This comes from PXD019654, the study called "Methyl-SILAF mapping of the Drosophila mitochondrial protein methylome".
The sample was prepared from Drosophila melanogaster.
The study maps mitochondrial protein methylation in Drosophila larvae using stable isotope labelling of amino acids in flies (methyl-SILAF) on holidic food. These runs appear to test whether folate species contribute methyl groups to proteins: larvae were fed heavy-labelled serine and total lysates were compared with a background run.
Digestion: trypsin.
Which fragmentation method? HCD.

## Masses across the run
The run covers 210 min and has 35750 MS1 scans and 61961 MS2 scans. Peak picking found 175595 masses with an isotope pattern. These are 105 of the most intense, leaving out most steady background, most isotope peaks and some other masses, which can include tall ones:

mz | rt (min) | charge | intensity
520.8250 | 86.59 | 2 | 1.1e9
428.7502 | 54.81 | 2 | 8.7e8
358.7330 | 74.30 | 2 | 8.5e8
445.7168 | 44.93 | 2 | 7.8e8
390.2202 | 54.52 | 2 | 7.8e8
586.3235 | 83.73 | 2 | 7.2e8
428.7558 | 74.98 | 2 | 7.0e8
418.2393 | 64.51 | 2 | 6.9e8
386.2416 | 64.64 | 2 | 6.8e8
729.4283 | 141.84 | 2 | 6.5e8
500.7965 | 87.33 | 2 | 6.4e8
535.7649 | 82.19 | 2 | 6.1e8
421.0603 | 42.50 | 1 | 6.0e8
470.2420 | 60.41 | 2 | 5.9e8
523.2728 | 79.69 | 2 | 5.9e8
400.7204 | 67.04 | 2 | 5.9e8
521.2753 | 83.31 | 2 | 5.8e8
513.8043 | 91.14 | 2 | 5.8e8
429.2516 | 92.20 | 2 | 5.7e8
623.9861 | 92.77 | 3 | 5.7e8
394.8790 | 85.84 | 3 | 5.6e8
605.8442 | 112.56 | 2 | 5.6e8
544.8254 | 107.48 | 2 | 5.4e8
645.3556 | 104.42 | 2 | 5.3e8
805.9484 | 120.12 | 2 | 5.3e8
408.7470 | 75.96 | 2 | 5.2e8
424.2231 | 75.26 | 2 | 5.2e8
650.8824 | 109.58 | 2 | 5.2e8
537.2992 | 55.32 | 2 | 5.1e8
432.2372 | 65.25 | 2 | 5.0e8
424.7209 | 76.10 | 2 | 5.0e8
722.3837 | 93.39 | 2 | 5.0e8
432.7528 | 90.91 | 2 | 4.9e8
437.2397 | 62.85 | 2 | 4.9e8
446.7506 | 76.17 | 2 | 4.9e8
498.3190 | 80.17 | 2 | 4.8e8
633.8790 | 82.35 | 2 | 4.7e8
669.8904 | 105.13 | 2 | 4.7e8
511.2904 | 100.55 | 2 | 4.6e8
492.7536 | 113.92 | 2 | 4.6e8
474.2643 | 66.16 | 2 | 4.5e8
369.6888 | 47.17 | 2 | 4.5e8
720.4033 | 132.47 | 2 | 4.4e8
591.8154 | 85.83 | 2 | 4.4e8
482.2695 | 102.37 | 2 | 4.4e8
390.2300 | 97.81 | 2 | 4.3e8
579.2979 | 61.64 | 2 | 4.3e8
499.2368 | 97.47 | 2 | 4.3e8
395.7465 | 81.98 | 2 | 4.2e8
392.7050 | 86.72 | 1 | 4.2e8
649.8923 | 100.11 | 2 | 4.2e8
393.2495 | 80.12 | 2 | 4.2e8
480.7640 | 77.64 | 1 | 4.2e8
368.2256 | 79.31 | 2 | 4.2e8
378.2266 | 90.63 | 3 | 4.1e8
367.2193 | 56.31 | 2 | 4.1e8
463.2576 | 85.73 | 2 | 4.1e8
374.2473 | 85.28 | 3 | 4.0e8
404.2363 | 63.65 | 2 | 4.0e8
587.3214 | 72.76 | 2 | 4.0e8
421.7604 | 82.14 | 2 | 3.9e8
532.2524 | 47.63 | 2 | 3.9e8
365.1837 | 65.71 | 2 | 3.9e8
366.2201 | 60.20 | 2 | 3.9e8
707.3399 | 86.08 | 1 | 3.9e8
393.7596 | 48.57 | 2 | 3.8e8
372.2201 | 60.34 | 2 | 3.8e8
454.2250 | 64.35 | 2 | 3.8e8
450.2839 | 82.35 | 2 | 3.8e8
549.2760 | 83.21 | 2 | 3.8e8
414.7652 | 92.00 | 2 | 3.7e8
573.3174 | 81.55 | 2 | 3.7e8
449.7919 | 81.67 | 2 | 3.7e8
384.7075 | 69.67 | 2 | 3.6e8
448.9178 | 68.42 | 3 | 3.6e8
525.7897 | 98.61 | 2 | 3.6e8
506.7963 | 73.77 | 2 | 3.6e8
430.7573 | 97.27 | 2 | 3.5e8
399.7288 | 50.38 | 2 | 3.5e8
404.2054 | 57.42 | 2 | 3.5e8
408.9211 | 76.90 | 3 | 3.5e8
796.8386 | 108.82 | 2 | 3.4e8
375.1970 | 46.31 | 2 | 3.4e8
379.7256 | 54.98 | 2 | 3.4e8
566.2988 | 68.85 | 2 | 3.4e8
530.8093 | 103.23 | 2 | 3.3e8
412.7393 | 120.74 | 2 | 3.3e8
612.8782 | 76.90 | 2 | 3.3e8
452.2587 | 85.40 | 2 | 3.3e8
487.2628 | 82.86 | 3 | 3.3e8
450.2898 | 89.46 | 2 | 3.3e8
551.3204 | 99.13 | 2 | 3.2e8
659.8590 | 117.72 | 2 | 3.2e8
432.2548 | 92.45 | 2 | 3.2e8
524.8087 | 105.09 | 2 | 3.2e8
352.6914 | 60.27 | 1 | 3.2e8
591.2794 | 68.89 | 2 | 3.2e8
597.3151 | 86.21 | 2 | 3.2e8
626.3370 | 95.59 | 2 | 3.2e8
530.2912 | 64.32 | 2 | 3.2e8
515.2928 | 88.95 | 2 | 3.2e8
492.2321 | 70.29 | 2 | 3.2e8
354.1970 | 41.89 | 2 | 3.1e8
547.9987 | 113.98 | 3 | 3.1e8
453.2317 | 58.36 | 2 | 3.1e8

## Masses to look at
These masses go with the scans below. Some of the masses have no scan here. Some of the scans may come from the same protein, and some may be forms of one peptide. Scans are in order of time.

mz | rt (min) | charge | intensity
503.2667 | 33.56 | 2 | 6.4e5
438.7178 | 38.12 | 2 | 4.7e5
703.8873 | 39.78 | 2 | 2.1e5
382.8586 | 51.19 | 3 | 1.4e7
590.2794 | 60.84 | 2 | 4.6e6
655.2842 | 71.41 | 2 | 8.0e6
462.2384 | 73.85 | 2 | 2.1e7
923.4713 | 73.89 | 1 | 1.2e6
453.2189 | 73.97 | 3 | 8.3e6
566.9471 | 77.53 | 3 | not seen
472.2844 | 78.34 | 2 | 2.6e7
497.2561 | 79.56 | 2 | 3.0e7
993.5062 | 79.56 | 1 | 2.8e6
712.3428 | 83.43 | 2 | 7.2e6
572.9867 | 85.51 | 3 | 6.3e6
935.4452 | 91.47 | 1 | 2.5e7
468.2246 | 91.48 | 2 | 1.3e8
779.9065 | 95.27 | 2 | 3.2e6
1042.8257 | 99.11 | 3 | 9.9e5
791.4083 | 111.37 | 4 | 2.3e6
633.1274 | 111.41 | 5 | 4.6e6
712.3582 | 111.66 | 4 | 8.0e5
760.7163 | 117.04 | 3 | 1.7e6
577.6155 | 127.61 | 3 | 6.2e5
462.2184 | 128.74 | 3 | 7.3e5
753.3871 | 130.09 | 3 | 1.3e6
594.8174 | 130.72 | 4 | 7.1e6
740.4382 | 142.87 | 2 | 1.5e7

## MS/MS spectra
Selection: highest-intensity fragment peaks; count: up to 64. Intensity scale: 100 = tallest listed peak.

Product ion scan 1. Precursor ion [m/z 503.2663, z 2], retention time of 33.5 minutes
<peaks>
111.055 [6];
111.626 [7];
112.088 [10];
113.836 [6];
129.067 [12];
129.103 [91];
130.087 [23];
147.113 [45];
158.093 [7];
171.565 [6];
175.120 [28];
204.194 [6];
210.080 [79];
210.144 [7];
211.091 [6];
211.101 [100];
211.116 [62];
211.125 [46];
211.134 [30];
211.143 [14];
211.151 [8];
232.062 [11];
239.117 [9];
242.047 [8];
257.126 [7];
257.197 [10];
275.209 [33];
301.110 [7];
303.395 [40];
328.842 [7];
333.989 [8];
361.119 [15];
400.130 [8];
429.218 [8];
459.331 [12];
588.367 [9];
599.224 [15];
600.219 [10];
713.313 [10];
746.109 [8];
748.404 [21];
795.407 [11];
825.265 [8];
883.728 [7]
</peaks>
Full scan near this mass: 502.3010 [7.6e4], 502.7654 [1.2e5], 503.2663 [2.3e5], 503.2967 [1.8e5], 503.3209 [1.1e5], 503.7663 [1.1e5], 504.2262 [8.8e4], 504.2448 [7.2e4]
Peaks accounted for: 147.113: y1 +K, 275.209: y2 +K, 459.331: y4 +AI, 748.404: y6 +C[Carbamidomethyl]E, 257.126: b2 +QQ, 129.103: y1-H2O, 130.087: y1-NH3, 257.197: y2-H2O, 239.117: b2-H2O, 400.130: b3-NH3, 599.224: b5-H2O, 361.119: internal-C[Carbamidomethyl]EA
Rank 1: QQC[Carbamidomethyl]EAIKK as its M+1 isotope
Chance of being right: 99%

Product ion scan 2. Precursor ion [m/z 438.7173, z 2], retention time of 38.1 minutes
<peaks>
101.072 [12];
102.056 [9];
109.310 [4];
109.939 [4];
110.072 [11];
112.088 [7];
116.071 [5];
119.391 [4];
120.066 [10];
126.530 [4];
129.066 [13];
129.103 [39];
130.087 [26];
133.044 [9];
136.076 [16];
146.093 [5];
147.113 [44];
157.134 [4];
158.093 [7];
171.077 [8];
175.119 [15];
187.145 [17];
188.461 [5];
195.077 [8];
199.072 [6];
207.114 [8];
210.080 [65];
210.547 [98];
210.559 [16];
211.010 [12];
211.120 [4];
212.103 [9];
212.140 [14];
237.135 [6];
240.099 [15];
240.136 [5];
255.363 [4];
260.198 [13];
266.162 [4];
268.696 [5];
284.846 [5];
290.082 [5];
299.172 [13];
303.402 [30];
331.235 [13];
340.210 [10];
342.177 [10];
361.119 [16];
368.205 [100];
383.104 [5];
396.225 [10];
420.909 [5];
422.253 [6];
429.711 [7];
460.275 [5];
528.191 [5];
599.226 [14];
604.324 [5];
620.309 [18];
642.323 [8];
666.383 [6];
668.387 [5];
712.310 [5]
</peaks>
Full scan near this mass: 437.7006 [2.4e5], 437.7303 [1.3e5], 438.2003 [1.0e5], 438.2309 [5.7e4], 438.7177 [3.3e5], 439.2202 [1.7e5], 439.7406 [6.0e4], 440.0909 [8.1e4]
Peaks accounted for: 147.113: y1 +K, 260.198: y2 +I, 331.235: y3 +A, 460.275: y4 +E, 620.309: y5 +C[Carbamidomethyl], 129.103: y1-H2O, 130.087: y1-NH3, 240.099: b2-NH3, 528.191: b4-H2O, 599.226: b5-H2O, 712.310: b6-H2O, 101.072: a1, 429.711: precursor-H2O^2, 361.119: internal-C[Carbamidomethyl]EA, 102.056: imm. E, 133.044: imm. C(cam)
Rank 1: QQC[Carbamidomethyl]EAIK
Chance of being right: 99%

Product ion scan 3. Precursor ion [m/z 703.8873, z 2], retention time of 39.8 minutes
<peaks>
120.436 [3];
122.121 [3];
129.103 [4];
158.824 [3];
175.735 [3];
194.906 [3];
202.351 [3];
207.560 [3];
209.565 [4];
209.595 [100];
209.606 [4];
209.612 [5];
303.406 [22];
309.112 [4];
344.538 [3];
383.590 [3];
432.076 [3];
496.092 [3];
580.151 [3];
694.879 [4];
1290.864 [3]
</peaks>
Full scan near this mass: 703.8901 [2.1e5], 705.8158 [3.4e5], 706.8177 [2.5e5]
Peaks accounted for: none
Rank 1: no confident match

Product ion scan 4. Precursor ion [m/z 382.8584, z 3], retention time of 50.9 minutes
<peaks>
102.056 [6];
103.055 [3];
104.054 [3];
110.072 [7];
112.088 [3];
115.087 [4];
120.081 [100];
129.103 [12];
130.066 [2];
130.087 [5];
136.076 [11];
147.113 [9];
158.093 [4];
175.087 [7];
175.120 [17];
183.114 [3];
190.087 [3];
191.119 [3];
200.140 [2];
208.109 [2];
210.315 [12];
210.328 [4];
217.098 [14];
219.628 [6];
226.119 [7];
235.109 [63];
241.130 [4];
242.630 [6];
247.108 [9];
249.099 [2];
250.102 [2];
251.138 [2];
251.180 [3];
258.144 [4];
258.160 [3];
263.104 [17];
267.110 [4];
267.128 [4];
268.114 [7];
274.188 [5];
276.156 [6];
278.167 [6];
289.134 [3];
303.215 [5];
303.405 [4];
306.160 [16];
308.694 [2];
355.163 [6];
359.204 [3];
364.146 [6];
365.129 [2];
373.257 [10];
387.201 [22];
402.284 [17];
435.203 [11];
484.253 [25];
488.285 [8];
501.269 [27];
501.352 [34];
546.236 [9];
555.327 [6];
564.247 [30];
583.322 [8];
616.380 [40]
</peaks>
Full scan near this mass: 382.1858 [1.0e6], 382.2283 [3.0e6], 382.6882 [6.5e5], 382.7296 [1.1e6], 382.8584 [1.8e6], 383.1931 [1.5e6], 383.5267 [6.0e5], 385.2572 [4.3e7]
Peaks accounted for: 175.120: y1 +R, 306.160: y2 +M, 435.203: y3 +E, 564.247: y4 +E, 258.160: b2 +TR, 387.201: b3 +E, 484.253: b4 +P, 242.630: b4^2, 583.322: b5 +V, 158.093: y1-NH3, 289.134: y2-NH3, 546.236: y4-H2O, 241.130: b2-NH3, 359.204: a3, 555.327: a5, 102.056: imm. E, 104.054: imm. M, 112.088: imm. R-NH3
Rank 1: TREPVEEMR
Chance of being right: 99%

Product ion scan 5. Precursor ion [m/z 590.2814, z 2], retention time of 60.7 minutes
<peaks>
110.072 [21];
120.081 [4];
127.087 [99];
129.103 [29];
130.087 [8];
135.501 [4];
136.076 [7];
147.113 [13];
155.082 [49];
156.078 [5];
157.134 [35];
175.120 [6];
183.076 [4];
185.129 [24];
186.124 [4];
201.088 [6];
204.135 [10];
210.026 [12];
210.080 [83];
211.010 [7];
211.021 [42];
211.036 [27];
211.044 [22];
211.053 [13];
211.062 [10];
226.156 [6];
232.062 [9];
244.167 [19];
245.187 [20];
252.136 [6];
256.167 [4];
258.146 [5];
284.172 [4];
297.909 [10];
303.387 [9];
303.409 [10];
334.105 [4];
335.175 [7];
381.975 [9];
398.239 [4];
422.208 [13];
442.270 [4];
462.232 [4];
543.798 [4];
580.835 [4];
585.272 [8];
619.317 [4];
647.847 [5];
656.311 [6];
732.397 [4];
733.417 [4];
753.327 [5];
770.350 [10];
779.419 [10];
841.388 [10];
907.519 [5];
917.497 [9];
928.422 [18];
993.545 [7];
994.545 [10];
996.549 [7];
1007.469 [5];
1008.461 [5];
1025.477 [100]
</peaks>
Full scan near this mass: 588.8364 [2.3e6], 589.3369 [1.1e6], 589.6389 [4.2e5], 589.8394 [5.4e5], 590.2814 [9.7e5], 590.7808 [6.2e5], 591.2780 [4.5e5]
Peaks accounted for: 147.113: y1 +K, 204.135: y2 +G, 335.175: y3 +M, 422.208: y4 +S, 585.272: y5 +Y, 656.311: y6 +A, 770.350: y7 +N, 841.388: y8 +A, 928.422: y9 +S, 1025.477: y10 +P, 155.082: b2 +GP, 252.136: b3 +P, 129.103: y1-H2O, 130.087: y1-NH3, 186.124: y2-H2O, 753.327: y7-NH3, 1007.469: y10-H2O, 127.087: a2, 136.076: imm. Y
Rank 1: GPPSANAYSMGK
Chance of being right: 99%

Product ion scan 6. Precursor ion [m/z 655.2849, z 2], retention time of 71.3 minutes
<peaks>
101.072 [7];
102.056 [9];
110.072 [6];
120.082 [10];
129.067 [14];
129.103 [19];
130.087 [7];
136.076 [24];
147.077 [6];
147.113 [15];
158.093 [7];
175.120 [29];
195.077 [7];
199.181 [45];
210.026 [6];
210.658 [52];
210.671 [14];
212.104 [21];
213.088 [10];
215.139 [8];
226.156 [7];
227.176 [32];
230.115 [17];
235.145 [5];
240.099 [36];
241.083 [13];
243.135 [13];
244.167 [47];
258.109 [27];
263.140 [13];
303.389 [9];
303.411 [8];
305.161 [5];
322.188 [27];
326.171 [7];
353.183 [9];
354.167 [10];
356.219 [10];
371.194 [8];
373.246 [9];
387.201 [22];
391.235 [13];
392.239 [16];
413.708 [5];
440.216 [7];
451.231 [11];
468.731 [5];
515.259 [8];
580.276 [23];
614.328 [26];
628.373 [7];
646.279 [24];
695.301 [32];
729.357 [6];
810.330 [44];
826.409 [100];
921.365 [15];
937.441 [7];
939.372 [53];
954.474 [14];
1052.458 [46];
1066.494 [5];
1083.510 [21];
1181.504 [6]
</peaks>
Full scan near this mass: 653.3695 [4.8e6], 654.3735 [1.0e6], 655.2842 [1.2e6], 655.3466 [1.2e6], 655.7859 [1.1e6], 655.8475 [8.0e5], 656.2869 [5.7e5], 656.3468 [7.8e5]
Peaks accounted for: 175.120: y1 +R, 322.188: y2 +F, 451.231: y3 +E, 580.276: y4 +E, 695.301: y5 +D, 810.330: y6 +D, 939.372: y7 +E, 1052.458: y8 +I, 1181.504: y9 +E, 258.109: b2 +QE, 371.194: b3 +I, 158.093: y1-NH3, 305.161: y2-NH3, 921.365: y7-H2O, 240.099: b2-H2O, 241.083: b2-NH3, 353.183: b3-H2O, 354.167: b3-NH3, 101.072: a1, 230.115: a2, 646.279: precursor-H2O^2, 215.139: internal-EI-CO, 243.135: internal-EI, 102.056: imm. E, 120.082: imm. F
Rank 1: QEIEDDEEFR
Chance of being right: 99%
Apparently also in the isolation window: LLEQPDVQPDR/2 at m/z 655.34, with 227.176: b2, 356.219: b3, 387.201: y3, 515.259: y4, 614.328: y5, 729.357: y6, 826.409: y7, 954.474: y8, 1083.510: y9

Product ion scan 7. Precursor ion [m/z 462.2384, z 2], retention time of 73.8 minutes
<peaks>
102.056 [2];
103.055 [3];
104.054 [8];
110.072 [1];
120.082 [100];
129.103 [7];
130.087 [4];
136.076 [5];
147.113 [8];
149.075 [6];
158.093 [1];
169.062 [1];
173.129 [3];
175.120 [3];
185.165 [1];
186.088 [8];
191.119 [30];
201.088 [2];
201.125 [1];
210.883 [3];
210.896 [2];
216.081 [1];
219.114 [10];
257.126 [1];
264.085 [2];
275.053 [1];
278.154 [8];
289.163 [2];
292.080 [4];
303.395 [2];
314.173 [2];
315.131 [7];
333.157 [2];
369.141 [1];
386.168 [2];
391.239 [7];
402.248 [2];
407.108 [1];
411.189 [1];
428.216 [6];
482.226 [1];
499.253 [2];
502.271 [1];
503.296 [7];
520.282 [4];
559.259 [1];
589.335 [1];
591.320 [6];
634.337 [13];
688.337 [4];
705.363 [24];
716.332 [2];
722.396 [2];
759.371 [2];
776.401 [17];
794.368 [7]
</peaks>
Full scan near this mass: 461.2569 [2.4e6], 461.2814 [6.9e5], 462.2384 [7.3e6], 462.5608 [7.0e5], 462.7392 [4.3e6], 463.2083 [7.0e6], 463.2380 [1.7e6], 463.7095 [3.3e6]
Peaks accounted for: 147.113: y1 +K, 278.154: y2 +M, 391.239: y3 +L, 520.282: y4 +E, 591.320: y5 +A, 705.363: y6 +N, 776.401: y7 +A, 219.114: b2 +FA, 333.157: b3 +N, 129.103: y1-H2O, 130.087: y1-NH3, 502.271: y4-H2O, 688.337: y6-NH3, 759.371: y7-NH3, 191.119: a2, 158.093: internal-AN-CO, 186.088: internal-AN, 201.088: internal-AE, 257.126: internal-ANA, 314.173: internal-AEL, 315.131: internal-NAE, 386.168: internal-ANAE, 428.216: internal-NAEL, 102.056: imm. E, 104.054: imm. M, 120.082: imm. F
Rank 1: FANAELMK
Chance of being right: 99%
Apparently also in the isolation window: MC[Carbamidomethyl]MTLGGR/2 at m/z 463.21, with 175.120: y1, 289.163: y3, 292.080: b2, 402.248: y4, 503.296: y5, 634.337: y6, 794.368: y7

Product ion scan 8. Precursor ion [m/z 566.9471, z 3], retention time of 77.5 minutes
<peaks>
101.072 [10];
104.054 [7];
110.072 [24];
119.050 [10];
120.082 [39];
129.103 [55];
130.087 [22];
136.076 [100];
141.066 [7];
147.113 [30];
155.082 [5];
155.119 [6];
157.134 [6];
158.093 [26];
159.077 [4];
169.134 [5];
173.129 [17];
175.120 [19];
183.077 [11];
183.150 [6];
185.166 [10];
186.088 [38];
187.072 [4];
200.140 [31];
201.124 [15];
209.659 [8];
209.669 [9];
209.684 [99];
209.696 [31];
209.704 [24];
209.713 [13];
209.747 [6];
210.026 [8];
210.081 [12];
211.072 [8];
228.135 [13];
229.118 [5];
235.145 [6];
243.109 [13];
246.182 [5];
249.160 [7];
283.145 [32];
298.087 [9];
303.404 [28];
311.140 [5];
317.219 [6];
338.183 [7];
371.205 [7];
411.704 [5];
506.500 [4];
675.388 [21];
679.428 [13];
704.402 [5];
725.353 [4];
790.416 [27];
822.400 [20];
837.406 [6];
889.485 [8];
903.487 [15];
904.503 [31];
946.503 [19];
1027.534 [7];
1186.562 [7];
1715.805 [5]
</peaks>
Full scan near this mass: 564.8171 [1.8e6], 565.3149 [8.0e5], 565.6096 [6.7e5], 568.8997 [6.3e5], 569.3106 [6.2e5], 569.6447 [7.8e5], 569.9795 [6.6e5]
Peaks accounted for: none
Rank 1: not identified

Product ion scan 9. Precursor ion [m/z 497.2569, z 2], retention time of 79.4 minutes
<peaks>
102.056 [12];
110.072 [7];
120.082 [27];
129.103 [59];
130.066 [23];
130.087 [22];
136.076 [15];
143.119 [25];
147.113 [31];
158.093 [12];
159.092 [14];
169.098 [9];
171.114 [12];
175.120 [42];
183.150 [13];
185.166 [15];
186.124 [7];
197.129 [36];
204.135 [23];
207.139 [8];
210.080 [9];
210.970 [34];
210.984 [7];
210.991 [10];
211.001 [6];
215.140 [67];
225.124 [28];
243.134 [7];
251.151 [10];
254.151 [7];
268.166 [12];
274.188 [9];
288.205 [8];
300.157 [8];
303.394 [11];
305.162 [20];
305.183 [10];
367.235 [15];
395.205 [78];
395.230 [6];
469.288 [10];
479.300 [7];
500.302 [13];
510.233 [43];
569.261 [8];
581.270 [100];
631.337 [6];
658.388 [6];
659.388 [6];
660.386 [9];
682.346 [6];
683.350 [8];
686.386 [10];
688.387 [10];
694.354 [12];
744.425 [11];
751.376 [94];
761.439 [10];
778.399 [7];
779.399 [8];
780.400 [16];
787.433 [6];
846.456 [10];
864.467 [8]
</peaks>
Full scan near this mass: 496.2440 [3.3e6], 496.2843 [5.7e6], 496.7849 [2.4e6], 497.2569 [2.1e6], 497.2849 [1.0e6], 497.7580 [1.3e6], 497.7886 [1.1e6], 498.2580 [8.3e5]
Peaks accounted for: 175.120: y1 +R, 395.205: y3 +GY, 510.233: y4 +D, 581.270: y5 +A, 694.354: y6 +L, 751.376: y7 +G, 864.467: y8 +L, 243.134: b2 +EL, 300.157: b3 +G, 158.093: y1-NH3, 846.456: y8-H2O, 225.124: b2-H2O, 395.230: b4-H2O, 102.056: a1, 215.140: a2, 143.119: internal-LG-CO, 171.114: internal-LG, 136.076: imm. Y
Rank 1: ELGLADGYR
Chance of being right: 99%
Apparently also in the isolation window: RMLVWTGK/2 at m/z 495.78, with 147.113: y1, 204.135: y2, 305.183: y3, 500.302: b4, 686.386: b5, 787.433: b6

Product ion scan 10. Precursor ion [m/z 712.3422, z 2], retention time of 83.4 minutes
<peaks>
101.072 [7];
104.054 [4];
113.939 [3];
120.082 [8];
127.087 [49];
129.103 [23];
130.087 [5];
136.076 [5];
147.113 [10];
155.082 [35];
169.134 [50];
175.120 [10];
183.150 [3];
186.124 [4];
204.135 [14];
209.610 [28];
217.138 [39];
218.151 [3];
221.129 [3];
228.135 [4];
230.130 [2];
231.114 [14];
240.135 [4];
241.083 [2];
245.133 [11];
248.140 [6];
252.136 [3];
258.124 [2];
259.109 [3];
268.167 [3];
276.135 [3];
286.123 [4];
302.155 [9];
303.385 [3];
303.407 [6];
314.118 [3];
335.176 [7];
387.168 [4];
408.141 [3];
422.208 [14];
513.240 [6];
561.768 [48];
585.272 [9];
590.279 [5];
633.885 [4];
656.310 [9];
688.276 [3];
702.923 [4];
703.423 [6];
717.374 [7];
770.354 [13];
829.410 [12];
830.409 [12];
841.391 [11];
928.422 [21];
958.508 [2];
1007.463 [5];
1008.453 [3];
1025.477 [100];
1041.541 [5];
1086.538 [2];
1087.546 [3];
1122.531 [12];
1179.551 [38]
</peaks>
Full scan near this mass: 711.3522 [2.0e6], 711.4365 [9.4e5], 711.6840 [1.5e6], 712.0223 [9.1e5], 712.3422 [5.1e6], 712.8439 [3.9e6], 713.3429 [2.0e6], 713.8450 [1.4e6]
Compared with scan 5, the neutral mass is about 244.12 Da heavier. The peaks in common include scan 5's y3, y4, y5, y6, y7, y8, y9 and y10.
Peaks accounted for: 147.113: y1 +K, 204.135: y2 +G, 335.176: y3 +M, 422.208: y4 +S, 585.272: y5 +Y, 656.310: y6 +A, 770.354: y7 +N, 841.391: y8 +A, 928.422: y9 +S, 1025.477: y10 +P, 513.240: y10^2, 1122.531: y11 +P, 561.768: y11^2, 1179.551: y12 +G, 590.279: y12^2, 245.133: b2 +LM, 302.155: b3 +G, 129.103: y1-H2O, 130.087: y1-NH3, 186.124: y2-H2O, 1007.463: y10-H2O, 1008.453: y10-NH3, 217.138: a2, 127.087: internal-GP-CO, 155.082: internal-GP, 252.136: internal-GPP, 286.123: internal-MGP, 104.054: imm. M, 136.076: imm. Y
Rank 1: LMGPPSANAYSMGK
Chance of being right: 99%

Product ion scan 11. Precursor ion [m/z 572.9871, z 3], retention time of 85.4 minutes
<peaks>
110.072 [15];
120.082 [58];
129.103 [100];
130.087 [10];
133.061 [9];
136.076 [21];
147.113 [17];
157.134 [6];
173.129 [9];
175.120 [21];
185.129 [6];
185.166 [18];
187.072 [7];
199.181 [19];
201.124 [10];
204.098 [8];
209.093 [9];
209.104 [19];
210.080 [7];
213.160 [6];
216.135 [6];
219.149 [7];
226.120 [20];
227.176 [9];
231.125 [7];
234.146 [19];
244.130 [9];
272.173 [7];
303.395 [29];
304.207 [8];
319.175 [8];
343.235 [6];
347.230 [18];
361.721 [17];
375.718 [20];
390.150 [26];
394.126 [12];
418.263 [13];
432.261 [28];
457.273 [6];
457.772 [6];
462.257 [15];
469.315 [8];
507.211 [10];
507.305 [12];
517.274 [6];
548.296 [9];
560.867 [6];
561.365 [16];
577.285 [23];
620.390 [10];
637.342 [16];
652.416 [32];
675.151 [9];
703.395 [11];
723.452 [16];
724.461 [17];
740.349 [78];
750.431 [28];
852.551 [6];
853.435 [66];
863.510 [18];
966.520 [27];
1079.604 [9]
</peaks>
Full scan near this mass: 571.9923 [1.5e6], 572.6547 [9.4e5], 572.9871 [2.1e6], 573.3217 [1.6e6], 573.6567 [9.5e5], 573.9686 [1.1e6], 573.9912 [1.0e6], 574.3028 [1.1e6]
Peaks accounted for: none
Rank 1: unassigned

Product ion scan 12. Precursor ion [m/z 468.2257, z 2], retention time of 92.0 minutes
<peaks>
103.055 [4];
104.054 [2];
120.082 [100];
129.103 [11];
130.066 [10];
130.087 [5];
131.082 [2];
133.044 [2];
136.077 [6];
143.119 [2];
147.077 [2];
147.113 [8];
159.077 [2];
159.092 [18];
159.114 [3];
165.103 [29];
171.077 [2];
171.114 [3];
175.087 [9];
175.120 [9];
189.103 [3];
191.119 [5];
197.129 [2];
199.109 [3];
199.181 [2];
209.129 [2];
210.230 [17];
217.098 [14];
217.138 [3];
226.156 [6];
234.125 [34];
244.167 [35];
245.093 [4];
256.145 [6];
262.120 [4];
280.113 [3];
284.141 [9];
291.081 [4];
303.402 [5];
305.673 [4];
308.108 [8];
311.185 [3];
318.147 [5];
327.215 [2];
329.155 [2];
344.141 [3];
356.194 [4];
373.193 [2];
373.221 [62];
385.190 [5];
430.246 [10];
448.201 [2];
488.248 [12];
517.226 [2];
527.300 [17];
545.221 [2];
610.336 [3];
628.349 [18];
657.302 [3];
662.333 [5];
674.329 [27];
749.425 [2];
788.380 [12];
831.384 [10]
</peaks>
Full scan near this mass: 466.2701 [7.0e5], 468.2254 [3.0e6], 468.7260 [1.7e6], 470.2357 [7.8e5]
Peaks accounted for: 147.113: y1 +K, 244.167: y2 +P, 430.246: y3 +W, 527.300: y4 +P, 628.349: y5 +T, 788.380: y6 +C[Carbamidomethyl], 308.108: b2 +FC[Carbamidomethyl], 129.103: y1-H2O, 130.087: y1-NH3, 226.156: y2-H2O, 610.336: y5-H2O, 305.673: y5-H2O^2, 280.113: a2, 385.190: internal-TPW, 545.221: internal-C[Carbamidomethyl]TPW, 120.082: imm. F, 133.044: imm. C(cam), 159.092: imm. W
Rank 1: FC[Carbamidomethyl]TPWPK
Chance of being right: 90%

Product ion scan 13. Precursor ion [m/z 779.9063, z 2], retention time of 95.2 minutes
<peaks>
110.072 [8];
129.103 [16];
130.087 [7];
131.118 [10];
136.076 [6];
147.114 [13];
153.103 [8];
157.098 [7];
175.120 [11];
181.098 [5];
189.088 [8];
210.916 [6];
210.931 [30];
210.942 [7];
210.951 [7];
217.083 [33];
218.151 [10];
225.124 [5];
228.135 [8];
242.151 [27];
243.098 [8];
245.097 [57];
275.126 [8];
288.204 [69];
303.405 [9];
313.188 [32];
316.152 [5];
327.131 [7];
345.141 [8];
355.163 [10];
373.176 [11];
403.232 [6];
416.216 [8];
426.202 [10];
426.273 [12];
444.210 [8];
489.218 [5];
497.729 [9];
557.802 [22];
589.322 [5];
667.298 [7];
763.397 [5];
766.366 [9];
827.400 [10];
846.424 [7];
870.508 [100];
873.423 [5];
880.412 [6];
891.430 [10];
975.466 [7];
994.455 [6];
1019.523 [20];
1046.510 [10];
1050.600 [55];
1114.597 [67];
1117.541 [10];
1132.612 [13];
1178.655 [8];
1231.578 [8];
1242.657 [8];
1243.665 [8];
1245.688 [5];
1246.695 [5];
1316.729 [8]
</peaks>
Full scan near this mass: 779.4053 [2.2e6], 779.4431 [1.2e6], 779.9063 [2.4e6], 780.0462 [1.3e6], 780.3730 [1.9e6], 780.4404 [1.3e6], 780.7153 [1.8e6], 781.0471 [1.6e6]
Peaks accounted for: 175.120: y1 +R, 288.204: y2 +I, 403.232: y3 +D, 870.508: y8, 1114.597: y10 +PM[Oxidation], 557.802: y10^2, 1242.657: y12 +GA, 217.083: b2 +SE, 316.152: b3 +V, 373.176: b4 +G, 444.210: b5 +A, 1050.600: y10-CH4SO, 1178.655: y12-CH4SO, 355.163: b4-H2O, 426.202: b5-H2O, 189.088: a2, 416.216: a5, 228.135: internal-VGA, 1243.665: y12 M+1
Rank 1: SEVGAPM[Oxidation]PGTVIDIR as its M+1 isotope
Chance of being right: 90%

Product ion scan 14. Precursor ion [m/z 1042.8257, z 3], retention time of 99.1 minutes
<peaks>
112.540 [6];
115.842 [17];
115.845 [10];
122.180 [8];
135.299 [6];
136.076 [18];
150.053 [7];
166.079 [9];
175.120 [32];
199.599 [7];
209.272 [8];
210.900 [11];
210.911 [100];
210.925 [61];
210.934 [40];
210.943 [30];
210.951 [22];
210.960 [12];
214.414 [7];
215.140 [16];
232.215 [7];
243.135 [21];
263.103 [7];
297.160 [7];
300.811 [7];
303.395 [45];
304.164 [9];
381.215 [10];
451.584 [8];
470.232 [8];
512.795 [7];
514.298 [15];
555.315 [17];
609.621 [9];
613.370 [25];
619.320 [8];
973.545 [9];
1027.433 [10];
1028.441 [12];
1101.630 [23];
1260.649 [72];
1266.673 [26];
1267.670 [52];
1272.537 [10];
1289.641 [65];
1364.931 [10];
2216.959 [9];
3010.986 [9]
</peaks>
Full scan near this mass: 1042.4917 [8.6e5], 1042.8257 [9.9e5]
Peaks accounted for: none
Rank 1: unknown

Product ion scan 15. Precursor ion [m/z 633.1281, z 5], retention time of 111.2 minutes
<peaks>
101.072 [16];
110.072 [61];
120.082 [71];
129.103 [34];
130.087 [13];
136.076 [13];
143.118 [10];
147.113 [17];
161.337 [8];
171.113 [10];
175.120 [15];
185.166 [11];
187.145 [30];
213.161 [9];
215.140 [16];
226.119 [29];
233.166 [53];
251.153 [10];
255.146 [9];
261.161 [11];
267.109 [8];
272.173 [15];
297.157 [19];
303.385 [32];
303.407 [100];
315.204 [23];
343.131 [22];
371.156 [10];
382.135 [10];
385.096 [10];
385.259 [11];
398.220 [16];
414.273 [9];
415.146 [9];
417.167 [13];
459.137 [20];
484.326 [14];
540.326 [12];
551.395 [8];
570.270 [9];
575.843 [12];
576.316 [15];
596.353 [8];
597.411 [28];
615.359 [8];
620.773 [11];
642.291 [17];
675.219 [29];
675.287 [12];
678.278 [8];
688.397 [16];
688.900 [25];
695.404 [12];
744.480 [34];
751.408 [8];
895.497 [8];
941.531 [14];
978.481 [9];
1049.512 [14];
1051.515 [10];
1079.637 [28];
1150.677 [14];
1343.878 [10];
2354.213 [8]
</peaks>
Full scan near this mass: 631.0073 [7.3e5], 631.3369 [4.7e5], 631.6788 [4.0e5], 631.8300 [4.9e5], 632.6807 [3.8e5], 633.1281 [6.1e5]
Peaks accounted for: 175.120: y1 +R, 272.173: y2 +P, 385.259: y3 +I, 484.326: y4 +V, 597.411: y5 +L, 744.480: y6 +F, 1079.637: y9 +PTH, 540.326: y9^2, 1150.677: y10 +A, 575.843: y10^2, 688.397: y12^2 +PQ, 261.161: b2 +FI, 398.220: b3 +H, 642.291: b5 +ED, 255.146: y2-NH3, 233.166: a2, 297.157: internal-APQ, 382.135: internal-HED, 101.072: imm. Q, 110.072: imm. H, 120.082: imm. F, 688.900: y12^2 M+1
Rank 1: FIHEDDKC[Carbamidomethyl]VAFHDVAPQAPTHFLVIPR as its M+2 isotope
Chance of being right: 90%

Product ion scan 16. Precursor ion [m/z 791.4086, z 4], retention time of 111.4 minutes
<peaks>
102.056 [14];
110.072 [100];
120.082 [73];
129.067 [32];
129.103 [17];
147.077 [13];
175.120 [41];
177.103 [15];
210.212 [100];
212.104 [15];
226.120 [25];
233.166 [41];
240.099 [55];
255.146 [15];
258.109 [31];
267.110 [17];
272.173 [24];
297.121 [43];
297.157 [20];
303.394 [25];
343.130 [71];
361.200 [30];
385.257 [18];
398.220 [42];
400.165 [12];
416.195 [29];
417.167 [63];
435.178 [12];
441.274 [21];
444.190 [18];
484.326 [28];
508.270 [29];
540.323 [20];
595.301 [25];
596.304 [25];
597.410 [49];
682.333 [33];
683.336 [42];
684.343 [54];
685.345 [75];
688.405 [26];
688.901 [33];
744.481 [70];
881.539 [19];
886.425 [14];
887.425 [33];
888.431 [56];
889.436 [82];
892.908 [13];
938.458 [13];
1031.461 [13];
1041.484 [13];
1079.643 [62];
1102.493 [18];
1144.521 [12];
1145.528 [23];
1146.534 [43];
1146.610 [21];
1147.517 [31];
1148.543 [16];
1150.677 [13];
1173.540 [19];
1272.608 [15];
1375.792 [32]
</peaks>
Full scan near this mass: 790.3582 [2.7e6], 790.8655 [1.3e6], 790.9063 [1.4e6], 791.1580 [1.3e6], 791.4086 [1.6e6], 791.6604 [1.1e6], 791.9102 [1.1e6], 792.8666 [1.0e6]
Peaks accounted for: 175.120: y1 +R, 272.173: y2 +P, 385.257: y3 +I, 484.326: y4 +V, 597.410: y5 +L, 744.481: y6 +F, 881.539: y7 +H, 441.274: y7^2, 1079.643: y9 +PT, 540.323: y9^2, 1150.677: y10 +A, 1375.792: y12 +PQ, 688.405: y12^2, 398.220: b3 +FIH, 1144.521: b9, 892.908: b15^2, 255.146: y2-NH3, 233.166: a2, 297.157: internal-APQ, 400.165: internal-FHD, 102.056: imm. E, 110.072: imm. H, 120.082: imm. F, 688.901: y12^2 M+1, 1145.528: b9 M+1, 1146.534: b9 M+2
Rank 1: FIHEDDKC[Carbamidomethyl]VAFHDVAPQAPTHFLVIPR as its M+3 isotope
Chance of being right: 90%

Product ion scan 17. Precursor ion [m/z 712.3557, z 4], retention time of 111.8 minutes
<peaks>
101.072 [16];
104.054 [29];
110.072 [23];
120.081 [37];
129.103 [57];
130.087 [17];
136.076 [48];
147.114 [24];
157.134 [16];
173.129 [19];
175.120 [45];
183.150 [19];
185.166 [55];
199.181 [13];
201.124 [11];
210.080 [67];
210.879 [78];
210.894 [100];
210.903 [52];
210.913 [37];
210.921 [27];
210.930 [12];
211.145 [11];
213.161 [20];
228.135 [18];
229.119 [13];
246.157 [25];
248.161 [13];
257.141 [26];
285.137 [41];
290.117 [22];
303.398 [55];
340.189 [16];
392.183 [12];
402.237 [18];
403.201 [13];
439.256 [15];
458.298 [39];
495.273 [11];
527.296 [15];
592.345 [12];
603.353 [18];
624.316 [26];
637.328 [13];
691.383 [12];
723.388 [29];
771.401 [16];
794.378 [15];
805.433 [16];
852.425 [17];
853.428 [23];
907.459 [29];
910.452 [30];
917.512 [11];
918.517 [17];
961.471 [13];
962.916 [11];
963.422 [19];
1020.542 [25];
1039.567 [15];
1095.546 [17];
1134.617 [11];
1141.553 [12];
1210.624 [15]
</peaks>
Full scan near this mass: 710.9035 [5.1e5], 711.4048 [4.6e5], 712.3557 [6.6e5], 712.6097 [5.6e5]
Peaks accounted for: 175.120: y1 +R, 246.157: y2 +A, 527.296: y9^2, 691.383: y12^2 +QSL, 771.401: y13^2 +C[Carbamidomethyl], 910.452: y15^2 +DY, 285.137: b2 +HF, 495.273: b4 +PL, 624.316: b5 +E, 723.388: b6 +V, 1141.553: b10, 907.459: b8-H2O, 257.141: a2, 340.189: internal-PLE, 439.256: internal-PLEV, 101.072: imm. Q, 110.072: imm. H, 120.081: imm. F, 136.076: imm. Y
Rank 1: HFPLEVTTTDYC[Carbamidomethyl]QSLPTIRNPEAR as its M+1 isotope
Chance of being right: 90%

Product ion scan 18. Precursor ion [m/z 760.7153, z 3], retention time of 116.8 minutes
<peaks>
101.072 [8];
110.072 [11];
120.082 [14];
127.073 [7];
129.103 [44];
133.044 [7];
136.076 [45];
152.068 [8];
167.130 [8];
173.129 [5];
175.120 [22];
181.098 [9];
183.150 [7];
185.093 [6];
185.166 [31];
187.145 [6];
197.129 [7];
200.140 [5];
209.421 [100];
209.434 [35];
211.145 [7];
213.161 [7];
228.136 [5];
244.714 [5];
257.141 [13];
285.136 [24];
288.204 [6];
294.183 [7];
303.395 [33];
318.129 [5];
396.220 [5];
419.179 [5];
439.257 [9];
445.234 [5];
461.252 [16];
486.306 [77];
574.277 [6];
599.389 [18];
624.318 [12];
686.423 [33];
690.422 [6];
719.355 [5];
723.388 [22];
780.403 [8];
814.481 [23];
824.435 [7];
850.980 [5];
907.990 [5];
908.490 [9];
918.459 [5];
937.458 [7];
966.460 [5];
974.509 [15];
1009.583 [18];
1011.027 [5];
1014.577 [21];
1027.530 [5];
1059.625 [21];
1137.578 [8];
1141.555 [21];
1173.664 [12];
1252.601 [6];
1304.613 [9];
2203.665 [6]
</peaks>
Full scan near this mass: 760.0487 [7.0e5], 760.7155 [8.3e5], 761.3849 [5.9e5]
Peaks accounted for: 175.120: y1 +R, 288.204: y2 +I, 486.306: y4 +PT, 599.389: y5 +L, 686.423: y6 +S, 814.481: y7 +Q, 974.509: y8 +C[Carbamidomethyl], 1137.578: y9 +Y, 1252.601: y10 +D, 285.136: b2 +HF, 624.318: b5 +PLE, 723.388: b6 +V, 824.435: b7 +T, 1141.555: b10 +TTD, 1304.613: b11 +Y, 257.141: a2, 183.150: internal-PL-CO, 211.145: internal-PL, 318.129: internal-TTD, 419.179: internal-TTTD, 439.257: internal-PLEV, 101.072: imm. Q, 110.072: imm. H, 120.082: imm. F, 133.044: imm. C(cam), 136.076: imm. Y
Rank 1: HFPLEVTTTDYC[Carbamidomethyl]QSLPTIR as its M+2 isotope
Chance of being right: 99%

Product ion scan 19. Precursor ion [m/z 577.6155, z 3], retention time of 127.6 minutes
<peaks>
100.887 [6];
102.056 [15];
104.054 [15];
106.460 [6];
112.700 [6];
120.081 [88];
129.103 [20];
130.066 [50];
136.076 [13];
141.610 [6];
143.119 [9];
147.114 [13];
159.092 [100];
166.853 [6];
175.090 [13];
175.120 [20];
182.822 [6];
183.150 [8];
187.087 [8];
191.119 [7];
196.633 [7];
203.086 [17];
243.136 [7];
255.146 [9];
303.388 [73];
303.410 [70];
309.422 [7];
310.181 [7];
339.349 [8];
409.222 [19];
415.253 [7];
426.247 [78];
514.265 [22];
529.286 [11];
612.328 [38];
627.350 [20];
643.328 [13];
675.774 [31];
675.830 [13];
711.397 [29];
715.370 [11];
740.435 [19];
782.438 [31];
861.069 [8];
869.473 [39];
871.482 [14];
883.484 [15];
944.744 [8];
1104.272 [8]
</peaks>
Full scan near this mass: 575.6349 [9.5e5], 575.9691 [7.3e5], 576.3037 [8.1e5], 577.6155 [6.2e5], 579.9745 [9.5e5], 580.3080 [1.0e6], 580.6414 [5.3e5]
Peaks accounted for: 175.120: y1 +R, 426.247: y4 +PGP, 612.328: y5 +W, 711.397: y6 +V, 782.438: y7 +A, 883.484: y8 +T, 203.086: b2 +MA, 255.146: y2-NH3, 409.222: y4-NH3, 175.090: a2, 104.054: imm. M, 159.092: imm. W
Rank 1: MAVDQDWTAVWPGPR as its M+2 isotope
Chance of being right: 99%

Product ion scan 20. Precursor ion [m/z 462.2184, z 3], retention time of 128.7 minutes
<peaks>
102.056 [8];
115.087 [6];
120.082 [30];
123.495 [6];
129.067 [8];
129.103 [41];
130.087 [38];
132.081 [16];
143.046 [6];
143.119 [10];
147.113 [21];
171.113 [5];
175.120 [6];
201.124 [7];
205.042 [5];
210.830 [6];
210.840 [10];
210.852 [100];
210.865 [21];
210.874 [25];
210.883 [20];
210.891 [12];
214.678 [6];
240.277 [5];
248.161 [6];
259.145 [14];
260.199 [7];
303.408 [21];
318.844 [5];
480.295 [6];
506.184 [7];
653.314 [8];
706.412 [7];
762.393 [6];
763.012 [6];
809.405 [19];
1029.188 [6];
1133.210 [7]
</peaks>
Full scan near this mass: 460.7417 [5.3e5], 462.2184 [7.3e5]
Peaks accounted for: none
Rank 1: unidentified

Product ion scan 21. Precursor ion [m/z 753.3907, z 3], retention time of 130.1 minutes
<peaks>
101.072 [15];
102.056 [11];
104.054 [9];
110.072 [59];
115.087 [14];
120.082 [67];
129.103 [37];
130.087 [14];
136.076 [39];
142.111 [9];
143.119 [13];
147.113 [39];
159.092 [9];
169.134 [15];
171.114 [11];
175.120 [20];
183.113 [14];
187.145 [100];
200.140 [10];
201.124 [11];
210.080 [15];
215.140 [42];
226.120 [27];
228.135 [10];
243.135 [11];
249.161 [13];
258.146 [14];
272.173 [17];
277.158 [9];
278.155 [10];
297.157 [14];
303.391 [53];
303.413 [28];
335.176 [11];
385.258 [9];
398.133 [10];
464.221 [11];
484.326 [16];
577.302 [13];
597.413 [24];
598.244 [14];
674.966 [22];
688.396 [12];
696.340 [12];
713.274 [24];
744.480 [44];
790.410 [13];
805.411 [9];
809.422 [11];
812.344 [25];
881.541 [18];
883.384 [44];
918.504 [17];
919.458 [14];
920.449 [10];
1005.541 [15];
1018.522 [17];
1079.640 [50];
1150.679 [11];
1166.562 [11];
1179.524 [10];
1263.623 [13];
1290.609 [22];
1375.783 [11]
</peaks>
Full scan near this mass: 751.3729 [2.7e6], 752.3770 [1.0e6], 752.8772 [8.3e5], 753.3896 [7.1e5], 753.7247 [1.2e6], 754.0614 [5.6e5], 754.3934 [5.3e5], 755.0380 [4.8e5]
Peaks accounted for: 175.120: y1 +R, 272.173: y2 +P, 385.258: y3 +I, 484.326: y4 +V, 597.413: y5 +L, 744.480: y6 +F, 881.541: y7 +H, 1079.640: y9 +PT, 1150.679: y10 +A, 1375.783: y12 +PQ, 688.396: y12^2, 598.244: b5, 713.274: b6 +D, 812.344: b7 +V, 883.384: b8 +A, 1179.524: b11 +PQA, 297.157: internal-APQ, 101.072: imm. Q, 110.072: imm. H, 120.082: imm. F
Rank 1: C[Pyro-carbamidomethyl]VAFHDVAPQAPTHFLVIPR
Chance of being right: 70%

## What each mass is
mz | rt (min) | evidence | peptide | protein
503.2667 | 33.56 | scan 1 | QQC[Carbamidomethyl]EAIKK as its M+1 isotope | mRpS35
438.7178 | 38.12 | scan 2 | QQC[Carbamidomethyl]EAIK | mRpS35
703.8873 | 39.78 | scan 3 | unlabelled | -
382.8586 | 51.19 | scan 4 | TREPVEEMR | RH72958p (Q9VZ34)
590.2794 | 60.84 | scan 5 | GPPSANAYSMGK | RH72958p (Q9VZ34)
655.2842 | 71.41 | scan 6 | QEIEDDEEFR | mRpS35
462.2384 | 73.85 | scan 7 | FANAELMK | mRpS35
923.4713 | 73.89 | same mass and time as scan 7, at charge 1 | FANAELMK | mRpS35
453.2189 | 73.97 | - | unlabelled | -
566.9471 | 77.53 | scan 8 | unlabelled | -
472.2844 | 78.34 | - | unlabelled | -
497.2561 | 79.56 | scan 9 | ELGLADGYR | HINT1
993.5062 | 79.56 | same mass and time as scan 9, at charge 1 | ELGLADGYR | HINT1
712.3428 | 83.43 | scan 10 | LMGPPSANAYSMGK | RH72958p (Q9VZ34)
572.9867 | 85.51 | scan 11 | unlabelled | -
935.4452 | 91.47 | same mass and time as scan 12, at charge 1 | FC[Carbamidomethyl]TPWPK | mRpS35
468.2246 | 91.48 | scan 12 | FC[Carbamidomethyl]TPWPK | mRpS35
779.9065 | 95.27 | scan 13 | SEVGAPM[Oxidation]PGTVIDIR as its M+1 isotope | Pcb
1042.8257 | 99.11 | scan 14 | unlabelled | -
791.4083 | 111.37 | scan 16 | FIHEDDKC[Carbamidomethyl]VAFHDVAPQAPTHFLVIPR as its M+3 isotope | HINT1
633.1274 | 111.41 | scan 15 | FIHEDDKC[Carbamidomethyl]VAFHDVAPQAPTHFLVIPR as its M+2 isotope | HINT1
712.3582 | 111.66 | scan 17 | HFPLEVTTTDYC[Carbamidomethyl]QSLPTIRNPEAR as its M+1 isotope | mRpS35
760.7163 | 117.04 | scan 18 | HFPLEVTTTDYC[Carbamidomethyl]QSLPTIR as its M+2 isotope | mRpS35
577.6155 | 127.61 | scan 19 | MAVDQDWTAVWPGPR as its M+2 isotope | mRpS35
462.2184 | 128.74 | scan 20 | unlabelled | -
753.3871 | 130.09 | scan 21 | C[Pyro-carbamidomethyl]VAFHDVAPQAPTHFLVIPR (uncertain) | HINT1, if the peptide is right
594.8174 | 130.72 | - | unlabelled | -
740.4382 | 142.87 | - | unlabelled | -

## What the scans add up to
- Scans 1, 2, 6, 7, 12, 17, 18 and 19: 8 peptides of LD06441p (mRpS35, Q9VZX6). These scans cover residues 33-42, 72-86, 112-119, 133-147 and 158-181 of its 326 residues.
- Scans 4, 5 and 10: 3 peptides of RH72958p (Dmel\CG2076, Q9VZ34). These scans cover residues 50-58 and 66-79 of its 341 residues.
- Scans 9, 15 and 16: 2 peptides of Histidine triad nucleotide binding protein 1, isoform A (HINT1, Q8STA5). These scans cover residues 55-81 and 111-119 of its 150 residues. Scan 21 may belong here too.